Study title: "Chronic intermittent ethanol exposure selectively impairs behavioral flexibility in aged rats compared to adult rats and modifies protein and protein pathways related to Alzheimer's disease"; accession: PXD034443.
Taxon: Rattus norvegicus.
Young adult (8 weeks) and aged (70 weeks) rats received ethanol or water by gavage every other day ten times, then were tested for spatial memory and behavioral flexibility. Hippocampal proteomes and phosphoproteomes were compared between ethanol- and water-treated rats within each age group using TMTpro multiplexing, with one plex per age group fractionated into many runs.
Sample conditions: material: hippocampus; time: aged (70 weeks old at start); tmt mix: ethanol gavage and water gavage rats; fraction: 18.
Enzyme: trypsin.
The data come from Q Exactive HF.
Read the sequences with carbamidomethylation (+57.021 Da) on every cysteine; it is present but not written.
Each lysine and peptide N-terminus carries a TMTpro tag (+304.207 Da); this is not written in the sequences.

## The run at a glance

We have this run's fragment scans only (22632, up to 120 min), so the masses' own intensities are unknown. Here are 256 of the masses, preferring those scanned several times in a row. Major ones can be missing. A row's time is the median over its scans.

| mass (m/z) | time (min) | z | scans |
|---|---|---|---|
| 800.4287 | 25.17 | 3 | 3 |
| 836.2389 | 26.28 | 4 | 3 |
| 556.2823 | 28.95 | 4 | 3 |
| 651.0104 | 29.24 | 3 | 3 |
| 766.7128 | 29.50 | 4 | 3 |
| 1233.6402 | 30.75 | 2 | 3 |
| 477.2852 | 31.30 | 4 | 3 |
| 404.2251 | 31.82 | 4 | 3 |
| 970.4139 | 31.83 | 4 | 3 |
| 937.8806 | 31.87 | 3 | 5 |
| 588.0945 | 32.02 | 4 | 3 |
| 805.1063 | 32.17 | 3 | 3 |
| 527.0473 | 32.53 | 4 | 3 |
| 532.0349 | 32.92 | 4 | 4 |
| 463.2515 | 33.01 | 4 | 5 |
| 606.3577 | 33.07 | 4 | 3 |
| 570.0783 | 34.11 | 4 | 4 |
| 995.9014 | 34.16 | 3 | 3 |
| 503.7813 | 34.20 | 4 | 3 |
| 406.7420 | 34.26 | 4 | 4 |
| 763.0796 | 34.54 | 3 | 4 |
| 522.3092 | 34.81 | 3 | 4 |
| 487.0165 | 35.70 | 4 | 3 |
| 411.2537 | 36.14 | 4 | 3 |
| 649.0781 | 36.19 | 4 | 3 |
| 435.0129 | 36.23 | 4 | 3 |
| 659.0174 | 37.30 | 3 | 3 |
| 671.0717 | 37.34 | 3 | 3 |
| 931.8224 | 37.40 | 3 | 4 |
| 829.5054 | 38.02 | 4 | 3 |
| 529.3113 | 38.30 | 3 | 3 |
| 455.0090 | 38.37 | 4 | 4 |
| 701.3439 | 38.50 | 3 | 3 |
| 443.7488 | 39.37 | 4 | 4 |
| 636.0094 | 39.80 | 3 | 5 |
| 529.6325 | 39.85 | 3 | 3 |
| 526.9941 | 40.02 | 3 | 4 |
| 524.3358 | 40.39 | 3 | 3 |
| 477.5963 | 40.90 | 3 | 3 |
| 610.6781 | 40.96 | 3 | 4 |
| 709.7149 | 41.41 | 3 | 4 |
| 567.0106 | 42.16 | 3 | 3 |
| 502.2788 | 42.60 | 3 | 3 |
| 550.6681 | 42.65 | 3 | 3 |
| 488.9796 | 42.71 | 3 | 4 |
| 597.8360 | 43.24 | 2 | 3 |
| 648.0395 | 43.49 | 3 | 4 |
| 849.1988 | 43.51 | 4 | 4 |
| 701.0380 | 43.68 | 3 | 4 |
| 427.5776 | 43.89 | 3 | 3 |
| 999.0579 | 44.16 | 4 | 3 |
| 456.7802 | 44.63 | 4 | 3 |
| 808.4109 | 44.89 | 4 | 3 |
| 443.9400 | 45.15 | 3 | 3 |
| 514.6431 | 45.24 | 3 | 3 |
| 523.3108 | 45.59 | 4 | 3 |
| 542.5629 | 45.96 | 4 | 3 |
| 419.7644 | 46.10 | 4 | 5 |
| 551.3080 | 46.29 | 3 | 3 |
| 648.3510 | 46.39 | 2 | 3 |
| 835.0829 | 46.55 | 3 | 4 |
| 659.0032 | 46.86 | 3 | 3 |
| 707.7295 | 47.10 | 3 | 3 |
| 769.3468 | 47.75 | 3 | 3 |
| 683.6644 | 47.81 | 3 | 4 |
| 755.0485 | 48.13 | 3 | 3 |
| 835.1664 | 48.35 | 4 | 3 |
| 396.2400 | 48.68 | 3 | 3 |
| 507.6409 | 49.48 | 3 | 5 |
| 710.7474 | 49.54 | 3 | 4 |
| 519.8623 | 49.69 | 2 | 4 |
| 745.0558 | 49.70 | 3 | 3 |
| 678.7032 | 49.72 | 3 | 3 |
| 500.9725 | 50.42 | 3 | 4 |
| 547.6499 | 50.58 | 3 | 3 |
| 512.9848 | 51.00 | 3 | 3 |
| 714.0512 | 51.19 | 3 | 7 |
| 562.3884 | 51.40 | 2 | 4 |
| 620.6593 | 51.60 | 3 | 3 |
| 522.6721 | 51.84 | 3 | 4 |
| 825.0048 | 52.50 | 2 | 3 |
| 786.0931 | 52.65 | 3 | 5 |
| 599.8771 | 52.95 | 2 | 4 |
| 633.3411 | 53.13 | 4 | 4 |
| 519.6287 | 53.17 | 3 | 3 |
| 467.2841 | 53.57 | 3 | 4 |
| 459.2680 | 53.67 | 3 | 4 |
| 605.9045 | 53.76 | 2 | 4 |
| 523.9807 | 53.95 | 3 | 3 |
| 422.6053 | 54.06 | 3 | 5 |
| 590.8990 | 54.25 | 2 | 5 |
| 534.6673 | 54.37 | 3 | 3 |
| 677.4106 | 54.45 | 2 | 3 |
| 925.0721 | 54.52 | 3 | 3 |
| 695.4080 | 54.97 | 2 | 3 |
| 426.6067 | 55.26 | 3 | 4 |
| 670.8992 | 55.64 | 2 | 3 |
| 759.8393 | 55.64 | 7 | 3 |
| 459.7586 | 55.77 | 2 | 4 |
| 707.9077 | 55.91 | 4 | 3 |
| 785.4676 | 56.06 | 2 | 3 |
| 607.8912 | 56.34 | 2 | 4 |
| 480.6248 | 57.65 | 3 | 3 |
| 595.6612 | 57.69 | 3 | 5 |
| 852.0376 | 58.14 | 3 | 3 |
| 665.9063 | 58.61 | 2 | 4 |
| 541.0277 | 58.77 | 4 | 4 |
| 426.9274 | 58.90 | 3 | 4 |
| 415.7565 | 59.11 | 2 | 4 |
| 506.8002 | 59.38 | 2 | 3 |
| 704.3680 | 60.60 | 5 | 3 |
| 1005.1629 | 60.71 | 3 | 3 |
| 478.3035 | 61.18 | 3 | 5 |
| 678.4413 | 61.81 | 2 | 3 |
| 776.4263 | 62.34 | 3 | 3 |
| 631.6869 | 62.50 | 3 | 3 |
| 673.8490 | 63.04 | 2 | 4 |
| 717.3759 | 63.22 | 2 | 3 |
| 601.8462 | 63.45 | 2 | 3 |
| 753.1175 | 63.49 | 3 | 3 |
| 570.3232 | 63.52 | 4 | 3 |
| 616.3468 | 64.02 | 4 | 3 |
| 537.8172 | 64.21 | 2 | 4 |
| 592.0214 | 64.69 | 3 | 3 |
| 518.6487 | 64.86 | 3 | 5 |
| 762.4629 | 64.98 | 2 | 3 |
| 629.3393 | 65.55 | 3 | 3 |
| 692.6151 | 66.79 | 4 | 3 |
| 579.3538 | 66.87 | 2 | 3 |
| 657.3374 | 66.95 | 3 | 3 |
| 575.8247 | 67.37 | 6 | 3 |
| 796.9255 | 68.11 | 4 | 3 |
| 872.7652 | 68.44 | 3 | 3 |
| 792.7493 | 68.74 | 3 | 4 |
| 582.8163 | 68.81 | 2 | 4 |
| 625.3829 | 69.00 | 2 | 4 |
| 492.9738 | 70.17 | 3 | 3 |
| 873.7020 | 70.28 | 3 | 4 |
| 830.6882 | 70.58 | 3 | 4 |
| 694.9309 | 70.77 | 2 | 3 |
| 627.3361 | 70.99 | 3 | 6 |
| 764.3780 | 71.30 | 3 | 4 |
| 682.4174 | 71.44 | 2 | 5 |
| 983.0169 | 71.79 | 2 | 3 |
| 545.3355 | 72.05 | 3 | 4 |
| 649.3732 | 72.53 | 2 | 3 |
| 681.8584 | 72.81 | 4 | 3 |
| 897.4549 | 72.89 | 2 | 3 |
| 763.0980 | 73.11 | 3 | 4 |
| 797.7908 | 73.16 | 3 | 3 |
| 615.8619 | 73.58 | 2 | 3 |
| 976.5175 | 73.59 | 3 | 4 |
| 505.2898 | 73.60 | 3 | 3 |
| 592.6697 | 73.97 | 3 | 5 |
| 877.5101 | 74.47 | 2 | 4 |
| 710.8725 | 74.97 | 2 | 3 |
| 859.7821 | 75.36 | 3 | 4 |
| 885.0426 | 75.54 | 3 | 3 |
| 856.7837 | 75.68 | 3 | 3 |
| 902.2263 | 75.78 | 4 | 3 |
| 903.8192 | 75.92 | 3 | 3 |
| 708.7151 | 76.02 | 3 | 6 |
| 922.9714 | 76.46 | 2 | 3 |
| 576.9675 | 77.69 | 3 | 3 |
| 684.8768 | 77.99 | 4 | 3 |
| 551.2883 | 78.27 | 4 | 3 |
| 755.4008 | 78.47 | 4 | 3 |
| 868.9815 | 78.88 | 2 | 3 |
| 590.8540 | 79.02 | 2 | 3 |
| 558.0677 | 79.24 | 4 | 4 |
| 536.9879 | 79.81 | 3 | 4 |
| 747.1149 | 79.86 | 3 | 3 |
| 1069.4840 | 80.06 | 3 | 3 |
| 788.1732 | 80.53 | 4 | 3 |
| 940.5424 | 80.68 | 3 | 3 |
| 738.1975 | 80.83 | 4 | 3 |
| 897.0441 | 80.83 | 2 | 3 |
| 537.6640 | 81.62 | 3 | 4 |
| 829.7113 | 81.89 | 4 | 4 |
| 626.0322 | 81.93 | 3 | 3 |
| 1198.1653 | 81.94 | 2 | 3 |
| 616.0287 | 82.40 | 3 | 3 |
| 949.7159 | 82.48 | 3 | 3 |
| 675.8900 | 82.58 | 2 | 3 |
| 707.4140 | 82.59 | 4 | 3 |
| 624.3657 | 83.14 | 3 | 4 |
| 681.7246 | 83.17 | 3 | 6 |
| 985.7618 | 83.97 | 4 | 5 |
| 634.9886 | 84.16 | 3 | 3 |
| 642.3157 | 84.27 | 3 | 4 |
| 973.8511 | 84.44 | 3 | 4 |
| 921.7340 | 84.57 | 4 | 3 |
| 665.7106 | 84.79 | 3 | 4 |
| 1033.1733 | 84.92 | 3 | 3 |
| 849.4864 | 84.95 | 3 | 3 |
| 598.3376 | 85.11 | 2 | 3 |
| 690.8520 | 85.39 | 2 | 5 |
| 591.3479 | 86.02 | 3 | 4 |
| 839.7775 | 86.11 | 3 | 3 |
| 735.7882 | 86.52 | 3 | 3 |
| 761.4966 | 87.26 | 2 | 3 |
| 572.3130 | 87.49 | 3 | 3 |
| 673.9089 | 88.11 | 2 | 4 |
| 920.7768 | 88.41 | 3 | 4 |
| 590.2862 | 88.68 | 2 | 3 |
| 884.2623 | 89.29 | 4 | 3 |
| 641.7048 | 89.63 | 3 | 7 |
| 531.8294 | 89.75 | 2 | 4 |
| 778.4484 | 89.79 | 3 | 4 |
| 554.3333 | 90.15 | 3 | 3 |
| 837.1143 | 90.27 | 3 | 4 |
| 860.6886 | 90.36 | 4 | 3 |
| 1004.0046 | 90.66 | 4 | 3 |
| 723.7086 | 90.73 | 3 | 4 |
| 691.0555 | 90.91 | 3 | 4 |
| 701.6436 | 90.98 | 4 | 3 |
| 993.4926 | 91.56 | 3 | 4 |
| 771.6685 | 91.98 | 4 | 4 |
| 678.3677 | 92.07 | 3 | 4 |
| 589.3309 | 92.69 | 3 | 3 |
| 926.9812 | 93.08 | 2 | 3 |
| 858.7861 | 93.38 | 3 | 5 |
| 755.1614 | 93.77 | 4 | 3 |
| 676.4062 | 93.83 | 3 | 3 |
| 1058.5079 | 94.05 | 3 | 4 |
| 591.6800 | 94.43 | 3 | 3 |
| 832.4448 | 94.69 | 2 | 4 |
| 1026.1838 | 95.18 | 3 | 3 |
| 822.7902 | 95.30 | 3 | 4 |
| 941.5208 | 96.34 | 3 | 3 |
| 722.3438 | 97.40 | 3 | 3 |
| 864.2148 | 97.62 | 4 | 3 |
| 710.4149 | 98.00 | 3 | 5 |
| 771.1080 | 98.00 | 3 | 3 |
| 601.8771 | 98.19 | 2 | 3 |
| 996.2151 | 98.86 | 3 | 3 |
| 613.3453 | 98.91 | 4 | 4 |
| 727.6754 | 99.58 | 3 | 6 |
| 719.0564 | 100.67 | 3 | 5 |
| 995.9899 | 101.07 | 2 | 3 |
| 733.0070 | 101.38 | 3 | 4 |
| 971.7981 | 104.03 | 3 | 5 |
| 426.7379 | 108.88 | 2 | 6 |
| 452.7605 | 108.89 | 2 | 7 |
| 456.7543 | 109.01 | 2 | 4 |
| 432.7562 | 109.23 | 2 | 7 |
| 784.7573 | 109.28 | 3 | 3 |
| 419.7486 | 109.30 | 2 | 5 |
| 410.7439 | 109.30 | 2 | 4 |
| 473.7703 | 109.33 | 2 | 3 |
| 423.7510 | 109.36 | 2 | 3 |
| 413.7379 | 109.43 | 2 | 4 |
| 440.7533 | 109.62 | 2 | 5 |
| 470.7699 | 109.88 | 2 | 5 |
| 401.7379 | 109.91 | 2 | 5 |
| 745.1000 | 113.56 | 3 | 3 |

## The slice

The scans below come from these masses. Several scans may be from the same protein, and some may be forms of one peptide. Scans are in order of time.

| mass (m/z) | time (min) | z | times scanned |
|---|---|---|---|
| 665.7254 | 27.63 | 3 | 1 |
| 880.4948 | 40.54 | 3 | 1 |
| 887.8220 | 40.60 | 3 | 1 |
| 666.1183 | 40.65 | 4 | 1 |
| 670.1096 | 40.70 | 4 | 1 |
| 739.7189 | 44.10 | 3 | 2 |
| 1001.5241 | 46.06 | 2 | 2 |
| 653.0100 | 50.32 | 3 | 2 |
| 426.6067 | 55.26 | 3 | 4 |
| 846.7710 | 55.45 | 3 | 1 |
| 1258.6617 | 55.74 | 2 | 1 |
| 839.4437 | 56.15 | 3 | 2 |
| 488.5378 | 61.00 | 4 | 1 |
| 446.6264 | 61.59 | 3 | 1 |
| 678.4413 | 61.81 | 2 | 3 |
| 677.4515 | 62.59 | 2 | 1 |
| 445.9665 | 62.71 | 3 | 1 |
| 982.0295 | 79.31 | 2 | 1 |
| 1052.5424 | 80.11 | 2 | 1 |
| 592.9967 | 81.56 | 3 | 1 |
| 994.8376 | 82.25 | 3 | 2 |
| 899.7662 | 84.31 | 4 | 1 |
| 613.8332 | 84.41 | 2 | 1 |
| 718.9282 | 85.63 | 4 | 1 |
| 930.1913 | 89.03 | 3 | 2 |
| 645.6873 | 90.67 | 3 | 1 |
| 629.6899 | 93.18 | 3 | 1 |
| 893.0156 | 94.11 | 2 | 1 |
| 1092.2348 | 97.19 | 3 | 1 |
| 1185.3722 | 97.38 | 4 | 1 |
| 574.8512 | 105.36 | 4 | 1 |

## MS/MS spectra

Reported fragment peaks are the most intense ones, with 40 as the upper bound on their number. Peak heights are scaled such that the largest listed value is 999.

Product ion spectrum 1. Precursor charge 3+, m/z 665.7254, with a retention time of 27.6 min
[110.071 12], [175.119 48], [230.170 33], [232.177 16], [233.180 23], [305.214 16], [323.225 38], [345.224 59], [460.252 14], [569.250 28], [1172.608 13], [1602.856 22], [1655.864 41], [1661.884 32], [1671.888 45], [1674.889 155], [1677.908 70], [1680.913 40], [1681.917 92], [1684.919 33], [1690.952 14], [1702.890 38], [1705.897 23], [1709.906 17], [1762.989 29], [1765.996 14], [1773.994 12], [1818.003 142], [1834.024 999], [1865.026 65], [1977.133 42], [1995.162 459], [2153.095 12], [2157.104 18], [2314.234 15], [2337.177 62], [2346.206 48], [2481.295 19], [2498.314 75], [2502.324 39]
Peptide candidates:
#1 KKQESFCR [0.90]
From: GRIP1-associated protein 1 (Gripap1, Q9JHZ4)
Fragment matches:
175.12: y(1)
305.21: whole tag
569.25: y(4)
1995.16: precursor

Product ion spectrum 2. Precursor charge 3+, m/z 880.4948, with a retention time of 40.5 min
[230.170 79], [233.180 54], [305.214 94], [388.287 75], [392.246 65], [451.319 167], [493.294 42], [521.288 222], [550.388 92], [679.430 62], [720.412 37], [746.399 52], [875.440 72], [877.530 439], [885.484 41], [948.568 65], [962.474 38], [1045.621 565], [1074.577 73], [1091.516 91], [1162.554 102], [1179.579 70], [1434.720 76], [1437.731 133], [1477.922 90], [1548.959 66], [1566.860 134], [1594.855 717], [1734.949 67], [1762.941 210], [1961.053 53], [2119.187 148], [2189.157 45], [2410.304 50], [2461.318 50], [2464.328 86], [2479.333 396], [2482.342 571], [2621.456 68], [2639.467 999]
Peptide candidates:
#1 SEPQESEAKPAPTEVK [0.99]
From: Neural cell adhesion molecule 1 (Ncam1, P13596)
Fragment matches:
305.21: whole tag
392.25: b(1)
451.32: y(1)
493.29: a(2)
521.29: b(2)
550.39: y(2)
679.43: y(3)
746.40: b(4)
875.44: b(5)
877.53: y(5)
948.57: y(6)
962.47: b(6)
1045.62: y(7)
1091.52: b(7)
1162.55: b(8)
1477.92: y(8)
1548.96: y(9)
1566.86: a(9)
1594.86: b(9)
1734.95: a(11)
1762.94: b(11)
1961.05: b(13)
2119.19: y(14)
2189.16: b(15)
2639.47: precursor

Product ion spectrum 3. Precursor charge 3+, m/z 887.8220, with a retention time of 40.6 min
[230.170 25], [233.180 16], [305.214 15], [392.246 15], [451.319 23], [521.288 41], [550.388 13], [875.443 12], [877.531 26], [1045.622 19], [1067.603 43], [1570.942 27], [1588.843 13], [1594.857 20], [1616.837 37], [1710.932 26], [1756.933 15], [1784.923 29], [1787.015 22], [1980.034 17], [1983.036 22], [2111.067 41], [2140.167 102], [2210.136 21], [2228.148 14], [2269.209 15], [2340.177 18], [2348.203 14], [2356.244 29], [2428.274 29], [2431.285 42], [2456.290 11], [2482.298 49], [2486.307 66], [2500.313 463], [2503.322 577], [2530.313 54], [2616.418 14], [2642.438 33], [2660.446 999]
Peptide candidates:
#1 SEPQESEAKPAPTEVK + a sodium ion in place of a proton (+21.982 Da) (site open) [0.40]
#2 another sequence or form [0.60]
From: Neural cell adhesion molecule 1 (Ncam1, P13596), if the peptide is right
Fragment matches:
305.21: whole tag
392.25: b(1)
451.32: y(1)
521.29: b(2)
550.39: y(2)
875.44: b(5)
877.53: y(5)
1045.62: y(7)
1588.84: a(9)
1616.84: b(9)
1756.93: a(11)
1784.92: b(11)
1787.02: y(11)
1983.04: b(13)

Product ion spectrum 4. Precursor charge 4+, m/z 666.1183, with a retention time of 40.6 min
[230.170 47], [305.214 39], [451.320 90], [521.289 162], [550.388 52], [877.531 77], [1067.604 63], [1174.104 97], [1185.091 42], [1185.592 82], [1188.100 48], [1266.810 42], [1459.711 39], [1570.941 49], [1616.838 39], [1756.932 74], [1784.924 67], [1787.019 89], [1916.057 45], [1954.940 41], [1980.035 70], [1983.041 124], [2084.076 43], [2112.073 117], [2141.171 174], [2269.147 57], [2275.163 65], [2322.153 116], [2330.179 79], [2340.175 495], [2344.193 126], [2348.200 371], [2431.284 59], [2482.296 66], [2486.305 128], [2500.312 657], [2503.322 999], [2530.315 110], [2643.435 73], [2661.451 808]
Relative to scan 2, this peptide measures about 21.98 Da heavier. Shared peaks include scan 2's b(2), y(1), y(2) and y(5). Moved by the same mass: that scan's b(9) to 1616.84, b(11) to 1784.92, b(13) to 1983.04, y(14) to 2141.17.
Peptide candidates:
#1 SEPQESEAKPAPTEVK with a sodium ion in place of a proton (+21.982 Da); the site is not settled [0.90]
From: Neural cell adhesion molecule 1 (Ncam1, P13596)
Fragment matches:
305.21: whole tag
451.32: y(1)
521.29: b(2)
550.39: y(2)
877.53: y(5)
1616.84: b(9)
1756.93: a(11)
1784.92: b(11)
1787.02: y(11)
1916.06: y(12)
1983.04: b(13)
2084.08: a(14)
2112.07: b(14)
2141.17: y(14)
2661.45: precursor

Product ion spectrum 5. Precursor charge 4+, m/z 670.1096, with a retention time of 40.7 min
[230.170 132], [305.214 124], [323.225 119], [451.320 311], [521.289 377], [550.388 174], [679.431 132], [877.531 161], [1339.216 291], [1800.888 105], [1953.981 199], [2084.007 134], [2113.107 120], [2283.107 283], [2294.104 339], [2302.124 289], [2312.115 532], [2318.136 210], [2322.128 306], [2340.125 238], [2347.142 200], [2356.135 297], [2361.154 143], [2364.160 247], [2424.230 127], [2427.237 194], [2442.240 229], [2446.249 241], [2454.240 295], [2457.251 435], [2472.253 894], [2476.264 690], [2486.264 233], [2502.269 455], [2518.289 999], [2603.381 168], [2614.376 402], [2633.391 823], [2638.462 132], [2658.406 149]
Peptide candidates:
#1 SEPQESEAKPAPTEVK with a calcium ion in place of two protons (+37.947 Da) (unlocalised) [0.40]
#2 another sequence or form [0.60]
From: Neural cell adhesion molecule 1 (Ncam1, P13596), if the peptide is right
Fragment matches:
305.21: whole tag
451.32: y(1)
521.29: b(2)
550.39: y(2)
679.43: y(3)
877.53: y(5)
1339.22: precursor²⁺
1800.89: b(11)

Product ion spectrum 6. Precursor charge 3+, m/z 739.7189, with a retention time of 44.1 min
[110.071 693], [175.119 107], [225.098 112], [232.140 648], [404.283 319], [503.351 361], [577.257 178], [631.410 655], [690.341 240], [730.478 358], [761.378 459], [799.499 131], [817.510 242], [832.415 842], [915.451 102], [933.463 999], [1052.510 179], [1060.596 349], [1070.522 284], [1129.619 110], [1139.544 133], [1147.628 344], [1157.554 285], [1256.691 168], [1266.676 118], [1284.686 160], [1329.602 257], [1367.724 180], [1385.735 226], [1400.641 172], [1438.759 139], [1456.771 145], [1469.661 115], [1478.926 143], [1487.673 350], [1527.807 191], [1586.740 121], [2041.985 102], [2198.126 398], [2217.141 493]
Peptide candidates:
#1 VVQVSAGDSHTAALTEDGR [0.99]
From: Regulator of chromosome condensation 1 (Rcc1, A0A8I6AEW5)
Fragment matches:
110.07: immonium H
175.12: y(1)
225.10: int. SH
232.14: y(2)
404.28: b(1)
503.35: b(2)
577.26: y(5)
631.41: b(3)
690.34: y(6)
730.48: b(4)
761.38: y(7)
799.50: b(5)-H2O
817.51: b(5)
832.42: y(8)
915.45: y(9)-H2O
933.46: y(9)
1052.51: y(10)-H2O
1060.60: b(8)
1070.52: y(10)
1129.62: b(9)-H2O
1139.54: y(11)-H2O
1147.63: b(9)
1157.55: y(11)
1256.69: a(10)
1266.68: b(10)-H2O
1284.69: b(10)
1329.60: y(13)
1367.72: b(11)-H2O
1385.74: b(11)
1400.64: y(14)
1438.76: b(12)-H2O
1456.77: b(12)
1469.66: y(15)-H2O
1487.67: y(15)
1527.81: b(13)
1586.74: y(16)
2217.14: precursor

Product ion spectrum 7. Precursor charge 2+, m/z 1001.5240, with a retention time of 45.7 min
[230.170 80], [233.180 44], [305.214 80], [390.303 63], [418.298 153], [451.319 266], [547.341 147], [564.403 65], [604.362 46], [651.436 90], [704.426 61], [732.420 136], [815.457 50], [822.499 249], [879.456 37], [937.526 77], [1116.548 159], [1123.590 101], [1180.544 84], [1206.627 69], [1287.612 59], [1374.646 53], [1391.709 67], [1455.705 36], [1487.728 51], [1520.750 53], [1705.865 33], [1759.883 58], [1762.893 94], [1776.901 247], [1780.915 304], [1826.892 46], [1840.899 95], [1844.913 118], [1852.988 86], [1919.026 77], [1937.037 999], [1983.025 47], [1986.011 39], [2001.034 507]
Peptide candidates:
#1 LEGQM[Oxidation]GEDGNSIK [0.99]
From: Neural cell adhesion molecule 1 (Ncam1, P13596)
Fragment matches:
305.21: whole tag
390.30: a(1)
418.30: b(1)
451.32: y(1)
547.34: b(2)
564.40: y(2)
604.36: b(3)
651.44: y(3)
704.43: a(4)
732.42: b(4)
815.46: b(5)-CH4SO
822.50: y(5)
879.46: b(5)
937.53: y(6)
1116.55: b(8)-CH4SO
1123.59: y(8)
1180.54: b(8)
1206.63: y(9)-CH4SO
1287.61: b(10)-CH4SO
1374.65: b(11)-CH4SO
1391.71: y(11)-CH4SO
1455.71: y(11)
1487.73: b(12)-CH4SO
1520.75: y(12)-CH4SO

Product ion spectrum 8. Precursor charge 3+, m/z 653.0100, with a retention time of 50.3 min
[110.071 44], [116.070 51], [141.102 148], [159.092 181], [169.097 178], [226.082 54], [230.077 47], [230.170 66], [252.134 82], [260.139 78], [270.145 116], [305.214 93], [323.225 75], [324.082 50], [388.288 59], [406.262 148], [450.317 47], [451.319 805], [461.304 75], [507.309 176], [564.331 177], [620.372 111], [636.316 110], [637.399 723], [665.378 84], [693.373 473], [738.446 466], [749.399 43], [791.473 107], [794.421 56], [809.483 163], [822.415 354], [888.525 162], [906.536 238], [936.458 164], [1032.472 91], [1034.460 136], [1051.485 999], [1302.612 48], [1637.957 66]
Peptide candidates:
#1 TTGEENDPATWK [0.99]
From: Dynamin-1-like protein (Dnm1l, O35303)
Fragment matches:
141.10: int. PA-CO
159.09: immonium W
169.10: int. PA
230.08: int. ND
252.13: int. PAT-H2O
270.15: int. PAT
305.21: whole tag
406.26: b(1)
451.32: y(1)
507.31: b(2)
564.33: b(3)
620.37: y(2)-NH3
637.40: y(2)
665.38: a(4)
693.37: b(4)
738.45: y(3)
791.47: y(4)-H2O
794.42: a(5)
809.48: y(4)
822.42: b(5)
888.53: y(5)-H2O
906.54: y(5)
936.46: b(6)
1034.46: b(7)-NH3
1051.49: b(7)
1302.61: b(10)-H2O

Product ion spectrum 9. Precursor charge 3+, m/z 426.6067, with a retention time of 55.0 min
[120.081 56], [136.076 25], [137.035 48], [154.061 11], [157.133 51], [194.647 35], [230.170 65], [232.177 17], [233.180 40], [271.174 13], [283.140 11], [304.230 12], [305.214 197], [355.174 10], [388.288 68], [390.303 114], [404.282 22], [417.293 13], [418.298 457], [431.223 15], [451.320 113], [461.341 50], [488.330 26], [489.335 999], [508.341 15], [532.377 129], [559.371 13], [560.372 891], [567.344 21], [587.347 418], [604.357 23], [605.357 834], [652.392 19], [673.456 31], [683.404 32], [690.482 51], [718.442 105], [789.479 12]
Peptide candidates:
#1 LAALN[Ammonia-loss]GK [0.90]
From: Neural cell adhesion molecule 1 (Ncam1, P13596)
Fragment matches:
305.21: whole tag
390.30: a(1)
418.30: b(1)
451.32: y(1)
461.34: a(2)
489.34: b(2)
508.34: y(2)
532.38: a(3)
560.37: b(3)
587.35: y(3)-H2O
605.36: y(3)
673.46: b(4)
718.44: y(4)
789.48: y(5)

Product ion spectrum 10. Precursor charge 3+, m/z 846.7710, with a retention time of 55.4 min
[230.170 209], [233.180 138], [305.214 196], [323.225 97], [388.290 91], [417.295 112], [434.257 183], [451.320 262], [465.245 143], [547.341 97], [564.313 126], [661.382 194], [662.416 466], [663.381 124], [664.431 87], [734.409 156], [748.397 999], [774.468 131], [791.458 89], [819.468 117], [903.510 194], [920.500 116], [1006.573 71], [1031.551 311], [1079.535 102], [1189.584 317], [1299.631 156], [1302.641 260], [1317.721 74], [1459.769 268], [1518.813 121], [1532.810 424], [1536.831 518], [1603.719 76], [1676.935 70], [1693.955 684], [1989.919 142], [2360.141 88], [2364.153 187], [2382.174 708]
Peptide candidates:
#1 CVVTAEDGTQSEATVNVK and a sodium ion in place of a proton (+21.982 Da), position not fixed by the fragments [0.40]
#2 another sequence or form [0.60]
From: Neural cell adhesion molecule 1 (Ncam1, P13596), if the peptide is right
Fragment matches:
305.21: whole tag
451.32: y(1)
465.25: b(1)
564.31: b(2)
663.38: b(3)
664.43: y(3)
1079.54: b(7)
1459.77: y(11)
1603.72: b(12)

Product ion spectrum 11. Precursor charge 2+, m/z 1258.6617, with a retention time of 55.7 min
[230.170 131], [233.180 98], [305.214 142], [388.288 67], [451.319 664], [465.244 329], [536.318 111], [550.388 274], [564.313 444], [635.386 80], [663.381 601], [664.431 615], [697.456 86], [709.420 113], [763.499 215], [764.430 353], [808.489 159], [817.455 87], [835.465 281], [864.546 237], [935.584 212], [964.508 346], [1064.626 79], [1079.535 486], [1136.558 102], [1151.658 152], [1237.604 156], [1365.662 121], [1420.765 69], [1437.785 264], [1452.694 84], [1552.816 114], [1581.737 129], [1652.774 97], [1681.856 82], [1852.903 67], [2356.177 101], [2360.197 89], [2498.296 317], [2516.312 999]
Peptide candidates:
#1 CVVTAEDGTQSEATVNVK [0.99]
From: Neural cell adhesion molecule 1 (Ncam1, P13596)
Fragment matches:
305.21: whole tag
451.32: y(1)
465.24: b(1)
536.32: a(2)
550.39: y(2)
564.31: b(2)
635.39: a(3)
663.38: b(3)
664.43: y(3)
763.50: y(4)
764.43: b(4)
817.46: b(5)-H2O
835.47: b(5)
864.55: y(5)
935.58: y(6)
964.51: b(6)
1064.63: y(7)
1079.54: b(7)
1136.56: b(8)
1151.66: y(8)
1237.60: b(9)
1365.66: b(10)
1420.77: y(11)-NH3
1437.79: y(11)
1452.69: b(11)
1552.82: y(12)
1581.74: b(12)
1652.77: b(13)
1681.86: y(13)
1852.90: b(15)
2516.31: precursor

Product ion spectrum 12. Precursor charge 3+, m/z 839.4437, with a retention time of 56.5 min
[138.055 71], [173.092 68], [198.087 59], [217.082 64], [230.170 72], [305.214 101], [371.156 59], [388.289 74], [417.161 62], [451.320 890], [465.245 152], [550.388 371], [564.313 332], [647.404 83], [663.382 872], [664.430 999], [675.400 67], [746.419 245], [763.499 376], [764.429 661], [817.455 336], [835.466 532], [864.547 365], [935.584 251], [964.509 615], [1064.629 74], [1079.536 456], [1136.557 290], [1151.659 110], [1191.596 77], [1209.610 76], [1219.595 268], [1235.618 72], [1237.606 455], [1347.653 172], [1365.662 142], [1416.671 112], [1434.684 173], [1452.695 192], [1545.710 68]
Same neutral mass as scan 11, at another charge. Shared peaks include that scan's y(1), y(2), y(3), y(4), y(5), y(6), y(7) and y(8).
Peptide candidates:
#1 CVVTAEDGTQSEATVNVK [0.99]
From: Neural cell adhesion molecule 1 (Ncam1, P13596)
Fragment matches:
173.09: int. TA
217.08: int. SE
305.21: whole tag
417.16: int. TAED
451.32: y(1)
465.25: b(1)
550.39: y(2)
564.31: b(2)
647.40: y(3)-NH3
663.38: b(3)
664.43: y(3)
746.42: b(4)-H2O
763.50: y(4)
764.43: b(4)
817.46: b(5)-H2O
835.47: b(5)
864.55: y(5)
935.58: y(6)
964.51: b(6)
1064.63: y(7)
1079.54: b(7)
1136.56: b(8)
1151.66: y(8)
1209.61: a(9)
1219.60: b(9)-H2O
1237.61: b(9)
1347.65: b(10)-H2O
1365.66: b(10)
1434.68: b(11)-H2O
1452.70: b(11)

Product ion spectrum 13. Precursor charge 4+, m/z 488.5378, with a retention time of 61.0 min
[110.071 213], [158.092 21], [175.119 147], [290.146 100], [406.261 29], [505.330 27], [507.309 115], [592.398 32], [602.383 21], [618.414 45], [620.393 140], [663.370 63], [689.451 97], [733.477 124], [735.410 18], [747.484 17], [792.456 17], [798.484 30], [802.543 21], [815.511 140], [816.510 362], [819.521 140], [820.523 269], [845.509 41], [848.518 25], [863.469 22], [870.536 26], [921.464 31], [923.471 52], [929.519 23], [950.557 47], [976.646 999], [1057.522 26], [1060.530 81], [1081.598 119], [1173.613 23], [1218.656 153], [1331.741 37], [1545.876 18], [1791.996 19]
Peptide candidates:
#1 TTLLHMLKDDR [0.99]
From: Small COPII coat GTPase SAR1B (Sar1b, Q5HZY2)
Fragment matches:
110.07: immonium H
158.09: y(1)-NH3
175.12: y(1)
290.15: y(2)
406.26: b(1)
507.31: b(2)
592.40: a(3)
602.38: b(3)-H2O
620.39: b(3)
733.48: b(4)
792.46: int. MLKD
870.54: b(5)
950.56: y(5)
1081.60: y(6)
1218.66: y(7)
1331.74: y(8)
1545.88: y(10)

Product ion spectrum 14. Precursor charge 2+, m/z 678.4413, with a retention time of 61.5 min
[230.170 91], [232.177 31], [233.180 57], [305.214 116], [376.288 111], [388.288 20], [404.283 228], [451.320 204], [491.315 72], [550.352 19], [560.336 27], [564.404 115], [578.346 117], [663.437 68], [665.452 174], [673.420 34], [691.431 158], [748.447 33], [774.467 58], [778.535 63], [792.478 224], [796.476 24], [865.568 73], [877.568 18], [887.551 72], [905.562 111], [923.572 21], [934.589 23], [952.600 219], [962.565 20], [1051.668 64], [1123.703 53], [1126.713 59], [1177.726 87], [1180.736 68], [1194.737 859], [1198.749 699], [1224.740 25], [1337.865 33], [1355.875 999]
Peptide candidates:
#1 VSSLTLK [0.99]
From: Neural cell adhesion molecule 1 (Ncam1, P13596)
Fragment matches:
305.21: whole tag
376.29: a(1)
404.28: b(1)
451.32: y(1)
491.32: b(2)
550.35: a(3)
560.34: b(3)-H2O
564.40: y(2)
578.35: b(3)
663.44: a(4)
665.45: y(3)
673.42: b(4)-H2O
691.43: b(4)
774.47: b(5)-H2O
778.54: y(4)
792.48: b(5)
865.57: y(5)
877.57: a(6)
887.55: b(6)-H2O
905.56: b(6)
934.59: y(6)-H2O
952.60: y(6)
1355.88: precursor

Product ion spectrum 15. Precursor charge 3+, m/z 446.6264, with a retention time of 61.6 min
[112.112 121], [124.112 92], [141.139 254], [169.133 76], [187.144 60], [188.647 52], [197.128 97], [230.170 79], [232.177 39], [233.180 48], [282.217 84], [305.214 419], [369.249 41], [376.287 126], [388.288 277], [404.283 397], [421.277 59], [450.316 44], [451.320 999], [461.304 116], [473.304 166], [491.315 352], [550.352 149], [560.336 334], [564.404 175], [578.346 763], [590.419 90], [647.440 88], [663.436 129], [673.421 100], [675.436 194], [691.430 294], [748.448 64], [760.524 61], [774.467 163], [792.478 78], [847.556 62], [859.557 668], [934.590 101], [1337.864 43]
Relative to scan 14, this peptide measures about 18.01 Da lighter. Recurring here: that scan's b(1), b(2), b(3), b(4), y(1) and y(2). Moved by the same mass: that scan's b(5) to 774.47, y(3) to 647.44, y(4) to 760.52, y(5) to 847.56, y(6) to 934.59.
Peptide candidates:
#1 VSSLT[Dehydrated]LK [0.90]
From: Neural cell adhesion molecule 1 (Ncam1, P13596)
Fragment matches:
169.13: int. LT[Dehydrated]-CO
197.13: int. LT[Dehydrated]
305.21: whole tag
376.29: a(1)
404.28: b(1)
451.32: y(1)
473.30: b(2)-H2O
491.32: b(2)
550.35: a(3)
560.34: b(3)-H2O
564.40: y(2)
578.35: b(3)
647.44: y(3)
663.44: a(4)
673.42: b(4)-H2O
691.43: b(4)
760.52: y(4)
774.47: b(5)
847.56: y(5)
934.59: y(6)
1337.86: precursor

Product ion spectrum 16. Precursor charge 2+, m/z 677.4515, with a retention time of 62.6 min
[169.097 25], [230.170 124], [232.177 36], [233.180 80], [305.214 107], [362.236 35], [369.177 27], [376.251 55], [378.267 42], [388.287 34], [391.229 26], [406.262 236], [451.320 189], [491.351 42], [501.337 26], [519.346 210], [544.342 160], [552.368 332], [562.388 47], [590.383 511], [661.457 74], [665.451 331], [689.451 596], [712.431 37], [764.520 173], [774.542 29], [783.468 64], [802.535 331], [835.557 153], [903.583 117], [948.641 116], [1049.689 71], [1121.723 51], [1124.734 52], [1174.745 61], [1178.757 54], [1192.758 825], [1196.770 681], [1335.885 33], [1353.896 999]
Peptide candidates:
#1 TLAVITK [0.99]
From: Dynamin-1-like protein (Dnm1l, O35303)
Fragment matches:
305.21: whole tag
378.27: a(1)
406.26: b(1)
451.32: y(1)
491.35: a(2)
501.34: b(2)-H2O
519.35: b(2)
552.37: y(2)
562.39: a(3)
590.38: b(3)
661.46: a(4)
665.45: y(3)
689.45: b(4)
764.52: y(4)
774.54: a(5)
802.54: b(5)
835.56: y(5)
903.58: b(6)
948.64: y(6)
1353.90: precursor

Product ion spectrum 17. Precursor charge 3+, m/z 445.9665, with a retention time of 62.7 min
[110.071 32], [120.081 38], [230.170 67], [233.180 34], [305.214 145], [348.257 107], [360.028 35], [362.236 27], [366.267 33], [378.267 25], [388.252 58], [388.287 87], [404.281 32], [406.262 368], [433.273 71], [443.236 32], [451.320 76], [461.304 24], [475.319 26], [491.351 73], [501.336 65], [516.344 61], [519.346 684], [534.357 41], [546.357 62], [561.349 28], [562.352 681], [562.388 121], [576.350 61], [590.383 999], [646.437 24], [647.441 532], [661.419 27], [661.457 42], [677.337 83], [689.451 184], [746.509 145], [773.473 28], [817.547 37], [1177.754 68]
Relative to scan 16, this peptide measures about 18.01 Da lighter. The peaks in common include that scan's b(1), b(2), b(3), b(4) and y(1). Moved by the same mass: that scan's y(2) to 534.36, y(3) to 647.44, y(4) to 746.51, y(5) to 817.55.
Peptide candidates:
#1 TLAVIT[Dehydrated]K [0.90]
From: Dynamin-1-like protein (Dnm1l, O35303)
Fragment matches:
305.21: whole tag
378.27: a(1)
406.26: b(1)
451.32: y(1)
491.35: a(2)
501.34: b(2)-H2O
516.34: y(2)-H2O
519.35: b(2)
534.36: y(2)
562.39: a(3)
590.38: b(3)
647.44: y(3)
661.46: a(4)
689.45: b(4)
746.51: y(4)
817.55: y(5)

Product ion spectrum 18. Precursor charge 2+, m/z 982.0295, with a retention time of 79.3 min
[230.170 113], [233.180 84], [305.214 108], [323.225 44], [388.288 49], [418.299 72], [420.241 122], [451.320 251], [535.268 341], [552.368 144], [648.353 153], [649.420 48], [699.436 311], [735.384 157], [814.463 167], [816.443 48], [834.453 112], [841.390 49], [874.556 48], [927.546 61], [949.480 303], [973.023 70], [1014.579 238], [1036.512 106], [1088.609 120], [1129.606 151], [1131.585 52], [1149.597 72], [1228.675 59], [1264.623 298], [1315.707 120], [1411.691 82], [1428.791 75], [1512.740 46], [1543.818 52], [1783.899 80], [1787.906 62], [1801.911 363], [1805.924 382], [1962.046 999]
Peptide candidates:
#1 DDISVDSLDFTK [0.99]
From: Serine/threonine-protein phosphatase 2A 55 kDa regulatory subunit B gamma isoform (Ppp2r2c, P97888)
Fragment matches:
305.21: whole tag
420.24: b(1)
451.32: y(1)
535.27: b(2)
552.37: y(2)
648.35: b(3)
699.44: y(3)
735.38: b(4)
814.46: y(4)
816.44: b(5)-H2O
834.45: b(5)
927.55: y(5)
949.48: b(6)
973.02: precursor-H2O²⁺
1014.58: y(6)
1036.51: b(7)
1129.61: y(7)
1131.59: b(8)-H2O
1149.60: b(8)
1228.68: y(8)
1264.62: b(9)
1315.71: y(9)
1411.69: b(10)
1428.79: y(10)
1512.74: b(11)
1543.82: y(11)

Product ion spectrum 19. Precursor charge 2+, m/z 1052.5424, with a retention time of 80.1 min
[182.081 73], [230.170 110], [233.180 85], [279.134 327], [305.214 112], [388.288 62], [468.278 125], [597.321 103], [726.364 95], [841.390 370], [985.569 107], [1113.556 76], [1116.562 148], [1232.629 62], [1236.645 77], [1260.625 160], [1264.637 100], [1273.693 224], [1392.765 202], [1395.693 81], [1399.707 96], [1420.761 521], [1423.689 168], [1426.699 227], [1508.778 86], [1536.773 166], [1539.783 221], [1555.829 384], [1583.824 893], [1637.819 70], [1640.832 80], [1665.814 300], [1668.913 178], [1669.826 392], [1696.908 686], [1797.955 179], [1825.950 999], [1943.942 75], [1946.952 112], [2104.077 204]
Peptide candidates:
#1 YEEDKFYLEPY [0.99]
From: Cytochrome b-c1 complex subunit 7 (Uqcrb, K3W4V0)
Fragment matches:
182.08: y(1)
279.13: y(2)
305.21: whole tag
468.28: b(1)
597.32: b(2)
726.36: b(3)
841.39: b(4)
1273.69: b(5)
1392.77: a(6)
1420.76: b(6)
1555.83: a(7)
1583.82: b(7)
1668.91: a(8)
1696.91: b(8)
1797.96: a(9)
1825.95: b(9)
2104.08: precursor

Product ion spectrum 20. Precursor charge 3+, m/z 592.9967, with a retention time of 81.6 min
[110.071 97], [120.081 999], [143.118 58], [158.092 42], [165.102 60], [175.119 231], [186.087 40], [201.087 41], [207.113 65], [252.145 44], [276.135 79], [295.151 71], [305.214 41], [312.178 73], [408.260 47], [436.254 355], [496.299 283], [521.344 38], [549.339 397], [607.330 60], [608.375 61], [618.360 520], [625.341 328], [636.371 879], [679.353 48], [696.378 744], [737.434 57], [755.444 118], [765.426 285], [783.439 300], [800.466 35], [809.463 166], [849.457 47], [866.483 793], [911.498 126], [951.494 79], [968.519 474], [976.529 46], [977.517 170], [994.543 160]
Peptide candidates:
#1 MLSFQGLAELAHR [0.99]
From: a variant or close relative of UDP-N-acetylglucosamine--peptide N-acetylglucosaminyltransferase 110 kDa subunit (Ogt, P56558)
Fragment matches:
110.07: immonium H
120.08: immonium F
158.09: y(1)-NH3
175.12: y(1)
186.09: int. QG
201.09: int. AE
276.14: int. FQ
295.15: y(2)-NH3
305.21: whole tag
312.18: y(2)
408.26: a(1)
436.25: b(1)
496.30: y(4)
521.34: a(2)
549.34: b(2)
607.33: y(5)-H2O
608.38: a(3)
618.36: b(3)-H2O
625.34: y(5)
636.37: b(3)
679.35: y(6)-NH3
696.38: y(6)
755.44: a(4)
765.43: b(4)-H2O
783.44: b(4)
809.46: y(7)
849.46: y(8)-NH3
866.48: y(8)
911.50: b(5)
951.49: b(6)-NH3
968.52: b(6)
976.53: y(9)-H2O
977.52: y(9)-NH3
994.54: y(9)

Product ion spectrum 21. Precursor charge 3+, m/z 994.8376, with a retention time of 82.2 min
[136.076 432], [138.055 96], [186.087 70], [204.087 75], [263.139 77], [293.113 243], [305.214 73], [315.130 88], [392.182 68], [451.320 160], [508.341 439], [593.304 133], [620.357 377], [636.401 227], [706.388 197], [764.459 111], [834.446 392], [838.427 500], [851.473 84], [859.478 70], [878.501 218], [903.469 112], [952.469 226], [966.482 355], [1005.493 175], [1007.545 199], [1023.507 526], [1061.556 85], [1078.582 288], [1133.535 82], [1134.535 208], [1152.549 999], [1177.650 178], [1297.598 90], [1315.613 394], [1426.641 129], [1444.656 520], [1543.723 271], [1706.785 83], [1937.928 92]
Peptide candidates:
#1 SLDW[Dioxidation]NAEYEVYVVAENQQGK [0.90]
From: Neural cell adhesion molecule 1 (Ncam1, P13596)
Fragment matches:
136.08: immonium Y
186.09: int. NA
263.14: int. VY
293.11: int. EY
305.21: whole tag
315.13: int. NAE
392.18: int. YEV
451.32: y(1)
508.34: y(2)
620.36: b(3)
636.40: y(3)
764.46: y(4)
834.45: y(12)²⁺
838.43: b(4)
878.50: y(5)
952.47: b(5)
1005.49: b(6)-H2O
1007.55: y(6)
1023.51: b(6)
1061.56: y(7)-NH3
1078.58: y(7)
1134.54: b(7)-H2O
1152.55: b(7)
1177.65: y(8)
1297.60: b(8)-H2O
1315.61: b(8)
1426.64: b(9)-H2O
1444.66: b(9)
1543.72: b(10)
1706.79: b(11)

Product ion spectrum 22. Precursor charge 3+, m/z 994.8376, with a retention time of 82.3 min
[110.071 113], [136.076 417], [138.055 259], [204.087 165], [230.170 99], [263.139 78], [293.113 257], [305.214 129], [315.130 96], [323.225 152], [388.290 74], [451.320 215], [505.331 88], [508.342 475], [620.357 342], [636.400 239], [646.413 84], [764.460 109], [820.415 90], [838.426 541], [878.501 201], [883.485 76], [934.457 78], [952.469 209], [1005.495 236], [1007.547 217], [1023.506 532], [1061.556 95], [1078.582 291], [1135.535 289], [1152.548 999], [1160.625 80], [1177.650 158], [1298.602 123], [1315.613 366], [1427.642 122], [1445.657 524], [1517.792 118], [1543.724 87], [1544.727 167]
Same precursor as scan 21 and at about the same time. Recurring here: scan 21's y(1), y(2), y(3), y(4), y(5), y(6), y(7) and y(8).
Peptide candidates:
#1 SLDW[Dioxidation]NAEYEVYVVAENQQGK [0.90]
From: Neural cell adhesion molecule 1 (Ncam1, P13596)
Fragment matches:
136.08: immonium Y
263.14: int. VY
293.11: int. EY
305.21: whole tag
315.13: int. NAE
451.32: y(1)
505.33: b(2)
508.34: y(2)
620.36: b(3)
636.40: y(3)
764.46: y(4)
820.42: b(4)-H2O
838.43: b(4)
878.50: y(5)
934.46: b(5)-H2O
952.47: b(5)
1005.50: b(6)-H2O
1007.55: y(6)
1023.51: b(6)
1061.56: y(7)-NH3
1078.58: y(7)
1152.55: b(7)
1160.63: y(8)-NH3
1177.65: y(8)
1315.61: b(8)
1543.72: b(10)

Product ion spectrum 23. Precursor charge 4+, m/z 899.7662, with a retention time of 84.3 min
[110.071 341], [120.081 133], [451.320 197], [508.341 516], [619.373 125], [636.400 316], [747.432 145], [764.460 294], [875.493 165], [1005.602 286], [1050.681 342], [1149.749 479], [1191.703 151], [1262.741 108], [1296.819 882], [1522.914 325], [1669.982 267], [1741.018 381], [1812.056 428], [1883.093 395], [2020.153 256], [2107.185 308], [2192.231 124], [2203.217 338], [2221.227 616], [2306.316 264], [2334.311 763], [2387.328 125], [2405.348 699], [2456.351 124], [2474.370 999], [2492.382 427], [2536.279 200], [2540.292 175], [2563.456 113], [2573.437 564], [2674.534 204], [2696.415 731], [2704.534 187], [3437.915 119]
Peptide candidates:
#1 KALEVFPEFAAAHSNLASVLQQQGK [0.99]
From: UDP-N-acetylglucosamine--peptide N-acetylglucosaminyltransferase 110 kDa subunit (Ogt, P56558)
Fragment matches:
110.07: immonium H
120.08: immonium F
451.32: y(1)
508.34: y(2)
619.37: y(3)-NH3
636.40: y(3)
747.43: y(4)-NH3
764.46: y(4)
875.49: y(5)-NH3
1005.60: y(6)
1050.68: b(4)
1149.75: b(5)
1191.70: y(8)
1262.74: y(9)
1296.82: b(6)
1522.91: b(8)
1669.98: b(9)
1741.02: b(10)
1812.06: b(11)
1883.09: b(12)
2020.15: b(13)
2107.19: b(14)
2221.23: b(15)
2306.32: a(16)
2334.31: b(16)
2387.33: b(17)-H2O
2405.35: b(17)
2474.37: b(18)-H2O
2492.38: b(18)
2573.44: b(19)-H2O
2704.53: b(20)

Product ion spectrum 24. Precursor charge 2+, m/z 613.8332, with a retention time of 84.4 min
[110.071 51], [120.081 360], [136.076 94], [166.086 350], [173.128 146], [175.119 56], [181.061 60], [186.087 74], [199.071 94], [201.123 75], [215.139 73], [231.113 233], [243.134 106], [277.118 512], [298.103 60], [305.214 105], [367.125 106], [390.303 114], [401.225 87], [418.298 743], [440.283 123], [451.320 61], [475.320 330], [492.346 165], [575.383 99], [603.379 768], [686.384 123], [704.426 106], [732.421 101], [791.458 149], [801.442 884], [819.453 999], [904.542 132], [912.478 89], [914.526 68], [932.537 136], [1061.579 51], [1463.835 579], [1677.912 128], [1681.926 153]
Peptide candidates:
#1 IGQESLEF [0.99]
From: Neural cell adhesion molecule 1 (Ncam1, P13596)
Fragment matches:
120.08: immonium F
166.09: y(1)
173.13: int. SL-CO
186.09: int. GQ
201.12: int. SL
215.14: int. LE-CO
243.13: int. LE
277.12: y(2)-H2O
305.21: whole tag
390.30: a(1)
418.30: b(1)
475.32: b(2)
575.38: a(3)
603.38: b(3)
704.43: a(4)
732.42: b(4)
791.46: a(5)
801.44: b(5)-H2O
819.45: b(5)
904.54: a(6)
914.53: b(6)-H2O
932.54: b(6)
1061.58: b(7)

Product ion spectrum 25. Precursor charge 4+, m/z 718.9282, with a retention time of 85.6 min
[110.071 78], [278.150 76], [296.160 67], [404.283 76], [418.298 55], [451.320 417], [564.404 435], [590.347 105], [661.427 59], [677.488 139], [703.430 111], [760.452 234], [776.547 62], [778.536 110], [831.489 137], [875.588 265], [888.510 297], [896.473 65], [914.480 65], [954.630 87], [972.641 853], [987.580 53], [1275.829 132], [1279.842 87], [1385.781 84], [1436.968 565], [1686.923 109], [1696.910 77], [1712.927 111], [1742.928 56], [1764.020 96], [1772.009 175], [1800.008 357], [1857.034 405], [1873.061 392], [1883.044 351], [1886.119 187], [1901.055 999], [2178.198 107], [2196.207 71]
Peptide candidates:
#1 VEGLGAGVGGAGRPFGLTPPTILK [0.99]
From: SH3 and multiple ankyrin repeat domains protein 3 (Shank3, Q9JLU4)
Fragment matches:
278.15: int. TPP-H2O
296.16: int. TPP
404.28: b(1)
451.32: y(1)
564.40: y(2)
590.35: b(3)
677.49: y(3)
703.43: b(4)
760.45: b(5)
778.54: y(4)
831.49: b(6)
875.59: y(5)
888.51: b(7)
954.63: y(6)-H2O
972.64: y(6)
987.58: b(8)
1385.78: b(13)
1686.92: b(16)
1772.01: a(17)
1800.01: b(17)
1873.06: a(18)
1883.04: b(18)-H2O
1886.12: y(16)
1901.06: b(18)
2178.20: b(21)-H2O
2196.21: b(21)

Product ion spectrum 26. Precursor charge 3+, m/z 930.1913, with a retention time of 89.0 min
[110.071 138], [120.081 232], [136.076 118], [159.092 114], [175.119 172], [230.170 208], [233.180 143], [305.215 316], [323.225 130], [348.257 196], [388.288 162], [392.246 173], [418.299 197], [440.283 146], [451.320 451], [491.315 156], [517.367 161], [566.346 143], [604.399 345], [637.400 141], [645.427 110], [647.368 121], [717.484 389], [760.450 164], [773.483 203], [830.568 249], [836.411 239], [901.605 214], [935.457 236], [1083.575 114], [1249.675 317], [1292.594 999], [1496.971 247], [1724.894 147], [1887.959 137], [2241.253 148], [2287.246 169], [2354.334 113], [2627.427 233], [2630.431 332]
Peptide candidates:
#1 SVLLLAYKPMEGNFEEIAR [0.99]
From: DNA damage-binding protein 1 (Ddb1, Q9ESW0)
Fragment matches:
120.08: immonium F
136.08: immonium Y
175.12: y(1)
305.22: whole tag
392.25: b(1)
491.32: b(2)
604.40: b(3)
717.48: b(4)
830.57: b(5)
901.61: b(6)
935.46: y(8)
1292.59: y(11)
1496.97: b(8)
1724.89: y(12)
1887.96: y(13)

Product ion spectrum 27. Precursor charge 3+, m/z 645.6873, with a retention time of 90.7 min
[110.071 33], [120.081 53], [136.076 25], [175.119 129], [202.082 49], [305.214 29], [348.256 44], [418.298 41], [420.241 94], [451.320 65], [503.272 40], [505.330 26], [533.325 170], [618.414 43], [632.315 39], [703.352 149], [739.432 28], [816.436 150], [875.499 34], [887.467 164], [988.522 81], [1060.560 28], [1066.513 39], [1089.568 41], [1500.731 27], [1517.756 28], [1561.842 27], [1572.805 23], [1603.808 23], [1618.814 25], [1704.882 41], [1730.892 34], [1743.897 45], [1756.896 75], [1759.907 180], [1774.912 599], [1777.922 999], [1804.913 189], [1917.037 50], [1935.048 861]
Peptide candidates:
#1 LFSSLGELSTISAQR with a sodium ion in place of a proton (+21.982 Da) (unlocalised) [0.40]
#2 another sequence or form [0.60]
From: SH3 and multiple ankyrin repeat domains protein 3 (Shank3, Q9JLU4), if the peptide is right
Fragment matches:
120.08: immonium F
175.12: y(1)
305.21: whole tag
418.30: b(1)
739.43: b(4)
875.50: y(8)
1060.56: b(7)
1066.51: y(10)-NH3
1500.73: y(14)-NH3
1517.76: y(14)
1561.84: b(12)
1743.90: b(14)-NH3
1935.05: precursor

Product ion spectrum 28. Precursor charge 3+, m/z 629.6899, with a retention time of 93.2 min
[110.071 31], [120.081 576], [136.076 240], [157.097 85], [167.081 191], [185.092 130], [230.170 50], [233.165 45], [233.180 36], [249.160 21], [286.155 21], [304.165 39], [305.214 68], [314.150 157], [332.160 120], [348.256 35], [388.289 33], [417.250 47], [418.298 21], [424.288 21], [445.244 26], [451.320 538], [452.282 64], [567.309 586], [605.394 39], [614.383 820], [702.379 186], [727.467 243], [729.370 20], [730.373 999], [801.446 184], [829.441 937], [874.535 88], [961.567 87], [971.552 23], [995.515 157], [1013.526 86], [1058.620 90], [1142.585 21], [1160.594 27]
Peptide candidates:
#1 FDYVPSFLYK [0.99]
From: SMCR8-C9orf72 complex subunit (Smcr8, D3ZJR6)
Fragment matches:
120.08: immonium F
136.08: immonium Y
157.10: int. PS-CO
167.08: int. PS-H2O
185.09: int. PS
305.21: whole tag
314.15: int. PSF-H2O
332.16: int. PSF
424.29: a(1)
445.24: int. PSFL
451.32: y(1)
452.28: b(1)
567.31: b(2)
614.38: y(2)
702.38: a(3)
727.47: y(3)
730.37: b(3)
801.45: a(4)
829.44: b(4)
874.54: y(4)
961.57: y(5)
995.52: b(6)-H2O
1013.53: b(6)
1058.62: y(6)
1142.59: b(7)-H2O
1160.59: b(7)

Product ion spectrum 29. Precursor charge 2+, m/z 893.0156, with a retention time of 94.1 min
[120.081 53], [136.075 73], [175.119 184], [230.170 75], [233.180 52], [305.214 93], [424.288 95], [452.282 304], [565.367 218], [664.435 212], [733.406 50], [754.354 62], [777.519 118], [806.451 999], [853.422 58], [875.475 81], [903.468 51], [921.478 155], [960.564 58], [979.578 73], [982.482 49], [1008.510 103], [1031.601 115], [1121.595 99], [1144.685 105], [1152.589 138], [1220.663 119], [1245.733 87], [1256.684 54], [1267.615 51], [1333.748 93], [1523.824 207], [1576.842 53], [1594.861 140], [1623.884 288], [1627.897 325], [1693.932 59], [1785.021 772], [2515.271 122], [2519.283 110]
Peptide candidates:
#1 FIVLSN[Deamidated]NYLQIR [0.99]
From: Neural cell adhesion molecule 1 (Ncam1, P13596)
Fragment matches:
120.08: immonium F
136.08: immonium Y
175.12: y(1)
305.21: whole tag
424.29: a(1)
452.28: b(1)
565.37: b(2)
664.44: b(3)
777.52: b(4)
806.45: y(6)
921.48: y(7)
979.58: b(6)
1008.51: y(8)
1121.60: y(9)
1220.66: y(10)
1256.68: b(8)
1333.75: y(11)
1785.02: precursor

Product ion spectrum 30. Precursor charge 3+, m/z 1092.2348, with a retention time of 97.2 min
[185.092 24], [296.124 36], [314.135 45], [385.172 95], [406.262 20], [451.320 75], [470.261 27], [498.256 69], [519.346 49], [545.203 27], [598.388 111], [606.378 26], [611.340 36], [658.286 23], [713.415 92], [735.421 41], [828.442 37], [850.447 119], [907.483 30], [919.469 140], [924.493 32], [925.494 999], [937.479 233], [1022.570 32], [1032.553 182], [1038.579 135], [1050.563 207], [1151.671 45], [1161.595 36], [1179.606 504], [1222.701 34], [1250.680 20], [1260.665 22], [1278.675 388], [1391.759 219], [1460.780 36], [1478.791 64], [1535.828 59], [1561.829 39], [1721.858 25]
Peptide candidates:
#1 TISEDSIEVLSTCPSEALIPDDFK [0.99]
From: SMCR8-C9orf72 complex subunit (Smcr8, D3ZJR6)
Fragment matches:
185.09: int. PS
296.12: int. PSE-H2O
314.14: int. PSE
385.17: int. PSEA
406.26: b(1)
451.32: y(1)
498.26: int. PSEAL
519.35: b(2)
598.39: y(2)
606.38: b(3)
611.34: int. PSEALI
713.42: y(3)
735.42: b(4)
828.44: y(4)
850.45: b(5)
907.48: y(5)-H2O
919.47: b(6)-H2O
925.49: y(5)
937.48: b(6)
1022.57: a(7)
1032.55: b(7)-H2O
1038.58: y(6)
1050.56: b(7)
1151.67: y(7)
1161.60: b(8)-H2O
1179.61: b(8)
1222.70: y(8)
1250.68: a(9)
1260.67: b(9)-H2O
1278.68: b(9)
1391.76: b(10)
1460.78: b(11)-H2O
1478.79: b(11)
1535.83: y(11)
1561.83: b(12)-H2O
1721.86: b(13)-H2O

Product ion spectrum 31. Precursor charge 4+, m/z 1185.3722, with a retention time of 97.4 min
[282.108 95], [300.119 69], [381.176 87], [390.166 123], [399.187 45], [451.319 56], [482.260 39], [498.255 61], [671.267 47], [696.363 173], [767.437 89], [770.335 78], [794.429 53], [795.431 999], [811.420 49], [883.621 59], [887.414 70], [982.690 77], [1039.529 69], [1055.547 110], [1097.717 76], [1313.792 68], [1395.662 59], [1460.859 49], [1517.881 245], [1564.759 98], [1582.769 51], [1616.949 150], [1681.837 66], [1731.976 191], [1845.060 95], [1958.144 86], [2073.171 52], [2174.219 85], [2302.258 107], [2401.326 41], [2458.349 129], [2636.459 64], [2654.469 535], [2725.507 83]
Peptide candidates:
#1 NYNVPYEPDSVVMAEAPVGVETDLIDVGFTDDVKK [0.99]
From: IST1 homolog (Ist1, A0A8I6AJP9)
Fragment matches:
282.11: int. PDS-H2O
300.12: int. PDS
390.17: int. PYE
399.19: int. PDSV
451.32: y(1)
482.26: int. PVGVE
498.26: int. PDSVV
696.36: b(3)
767.44: a(4)
795.43: b(4)
883.62: y(2)
982.69: y(3)
1055.55: b(6)
1097.72: y(4)
1313.79: y(6)
1460.86: y(7)
1517.88: y(8)
1564.76: b(11)-H2O
1582.77: b(11)
1616.95: y(9)
1681.84: b(12)
1731.98: y(10)
1845.06: y(11)
1958.14: y(12)
2073.17: y(13)
2174.22: y(14)

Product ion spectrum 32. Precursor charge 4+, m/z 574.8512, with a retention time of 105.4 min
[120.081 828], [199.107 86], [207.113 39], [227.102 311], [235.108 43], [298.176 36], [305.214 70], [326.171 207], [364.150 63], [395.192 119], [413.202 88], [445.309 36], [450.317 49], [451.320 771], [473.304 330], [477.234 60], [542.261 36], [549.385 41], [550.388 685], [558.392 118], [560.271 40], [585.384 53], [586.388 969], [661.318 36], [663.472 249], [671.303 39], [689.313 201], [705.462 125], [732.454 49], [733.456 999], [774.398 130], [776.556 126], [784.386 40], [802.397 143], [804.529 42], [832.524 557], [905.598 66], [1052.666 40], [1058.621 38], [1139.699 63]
Peptide candidates:
#1 PALFVPEVSFELLVK [0.99]
From: Dynamin-1-like protein (Dnm1l, O35303)
Fragment matches:
120.08: immonium F
199.11: int. PE-CO
207.11: int. SF-CO
227.10: int. PE
235.11: int. SF
305.21: whole tag
326.17: int. VPE
364.15: int. SFE
413.20: int. PEVS
445.31: a(2)
451.32: y(1)
473.30: b(2)
477.23: int. SFEL
550.39: y(2)
558.39: a(3)
560.27: int. PEVSF
586.39: b(3)
663.47: y(3)
689.31: int. PEVSFE
705.46: a(4)
733.46: b(4)
776.56: y(4)
804.53: a(5)
832.52: b(5)
905.60: y(5)
1052.67: y(6)
1058.62: b(7)
1139.70: y(7)

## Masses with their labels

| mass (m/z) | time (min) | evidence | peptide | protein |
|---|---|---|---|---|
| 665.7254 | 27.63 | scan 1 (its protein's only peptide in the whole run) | KKQESFCR | Gripap1 (rests on one peptide) |
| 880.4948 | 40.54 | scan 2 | SEPQESEAKPAPTEVK | Ncam1 |
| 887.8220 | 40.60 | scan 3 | SEPQESEAKPAPTEVK + a sodium ion in place of a proton (+21.982 Da) (site open) (only a guess) | Ncam1, if the peptide is right |
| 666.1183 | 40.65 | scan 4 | SEPQESEAKPAPTEVK and a sodium ion in place of a proton (+21.982 Da), position not fixed by the fragments | Ncam1 |
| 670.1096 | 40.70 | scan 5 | SEPQESEAKPAPTEVK plus a calcium ion in place of two protons (+37.947 Da), site not determined (only a guess) | Ncam1, if the peptide is right |
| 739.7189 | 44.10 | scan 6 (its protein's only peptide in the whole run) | VVQVSAGDSHTAALTEDGR | Rcc1 (rests on one peptide) |
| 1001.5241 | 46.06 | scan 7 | LEGQM[Oxidation]GEDGNSIK | Ncam1 |
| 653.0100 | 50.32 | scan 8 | TTGEENDPATWK | Dnm1l |
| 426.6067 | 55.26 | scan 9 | LAALN[Ammonia-loss]GK | Ncam1 |
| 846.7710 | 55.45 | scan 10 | CVVTAEDGTQSEATVNVK and a sodium ion in place of a proton (+21.982 Da), position not fixed by the fragments (only a guess) | Ncam1, if the peptide is right |
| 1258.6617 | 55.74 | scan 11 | CVVTAEDGTQSEATVNVK | Ncam1 |
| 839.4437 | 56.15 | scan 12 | CVVTAEDGTQSEATVNVK | Ncam1 |
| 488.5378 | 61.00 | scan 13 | TTLLHMLKDDR | Sar1b |
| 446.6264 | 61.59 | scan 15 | VSSLT[Dehydrated]LK | Ncam1 |
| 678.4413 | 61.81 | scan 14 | VSSLTLK | Ncam1 |
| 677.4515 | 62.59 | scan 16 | TLAVITK | Dnm1l |
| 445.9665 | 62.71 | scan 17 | TLAVIT[Dehydrated]K | Dnm1l |
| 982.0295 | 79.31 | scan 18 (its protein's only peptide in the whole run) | DDISVDSLDFTK | Ppp2r2c (rests on one peptide) |
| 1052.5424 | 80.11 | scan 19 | YEEDKFYLEPY | Uqcrb |
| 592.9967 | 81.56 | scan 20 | MLSFQGLAELAHR | a variant or close relative of Ogt |
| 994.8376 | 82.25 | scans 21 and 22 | SLDW[Dioxidation]NAEYEVYVVAENQQGK | Ncam1 |
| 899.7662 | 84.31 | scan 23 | KALEVFPEFAAAHSNLASVLQQQGK | Ogt |
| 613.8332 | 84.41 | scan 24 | IGQESLEF | Ncam1 |
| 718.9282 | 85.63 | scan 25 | VEGLGAGVGGAGRPFGLTPPTILK | Shank3 |
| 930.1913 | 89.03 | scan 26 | SVLLLAYKPMEGNFEEIAR | Ddb1 |
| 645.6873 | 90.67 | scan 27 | LFSSLGELSTISAQR with a sodium ion in place of a proton (+21.982 Da); the site is not settled (only a guess) | Shank3, if the peptide is right |
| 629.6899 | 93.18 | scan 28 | FDYVPSFLYK | Smcr8 |
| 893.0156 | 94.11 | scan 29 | FIVLSN[Deamidated]NYLQIR | Ncam1 |
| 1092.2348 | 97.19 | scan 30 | TISEDSIEVLSTCPSEALIPDDFK | Smcr8 |
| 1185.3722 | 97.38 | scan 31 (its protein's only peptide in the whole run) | NYNVPYEPDSVVMAEAPVGVETDLIDVGFTDDVKK | Ist1 (rests on one peptide) |
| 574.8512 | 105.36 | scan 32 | PALFVPEVSFELLVK | Dnm1l |

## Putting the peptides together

- Scans 2, 4, 7, 9, 11, 12, 14, 15, 21, 22, 24 and 29: 8 peptides of Neural cell adhesion molecule 1 (Ncam1, P13596). These scans cover residues 96-113, 166-177, 378-384, 496-503, 587-593, 617-629, 673-692 and 827-842 of its 858 residues. Scans 3, 5 and 10 may belong here too.
- Scans 8, 16, 17 and 32: 3 peptides of Dynamin-1-like protein (Dnm1l, O35303). These scans cover residues 78-89, 223-229 and 417-431 of its 755 residues.
- Scans 20 and 23: 2 peptides of UDP-N-acetylglucosamine--peptide N-acetylglucosaminyltransferase 110 kDa subunit (Ogt, P56558) or of its close relatives.
- Scans 28 and 30: 2 peptides of SMCR8-C9orf72 complex subunit (Smcr8, D3ZJR6). These scans cover residues 510-533 and 925-934 of its 935 residues.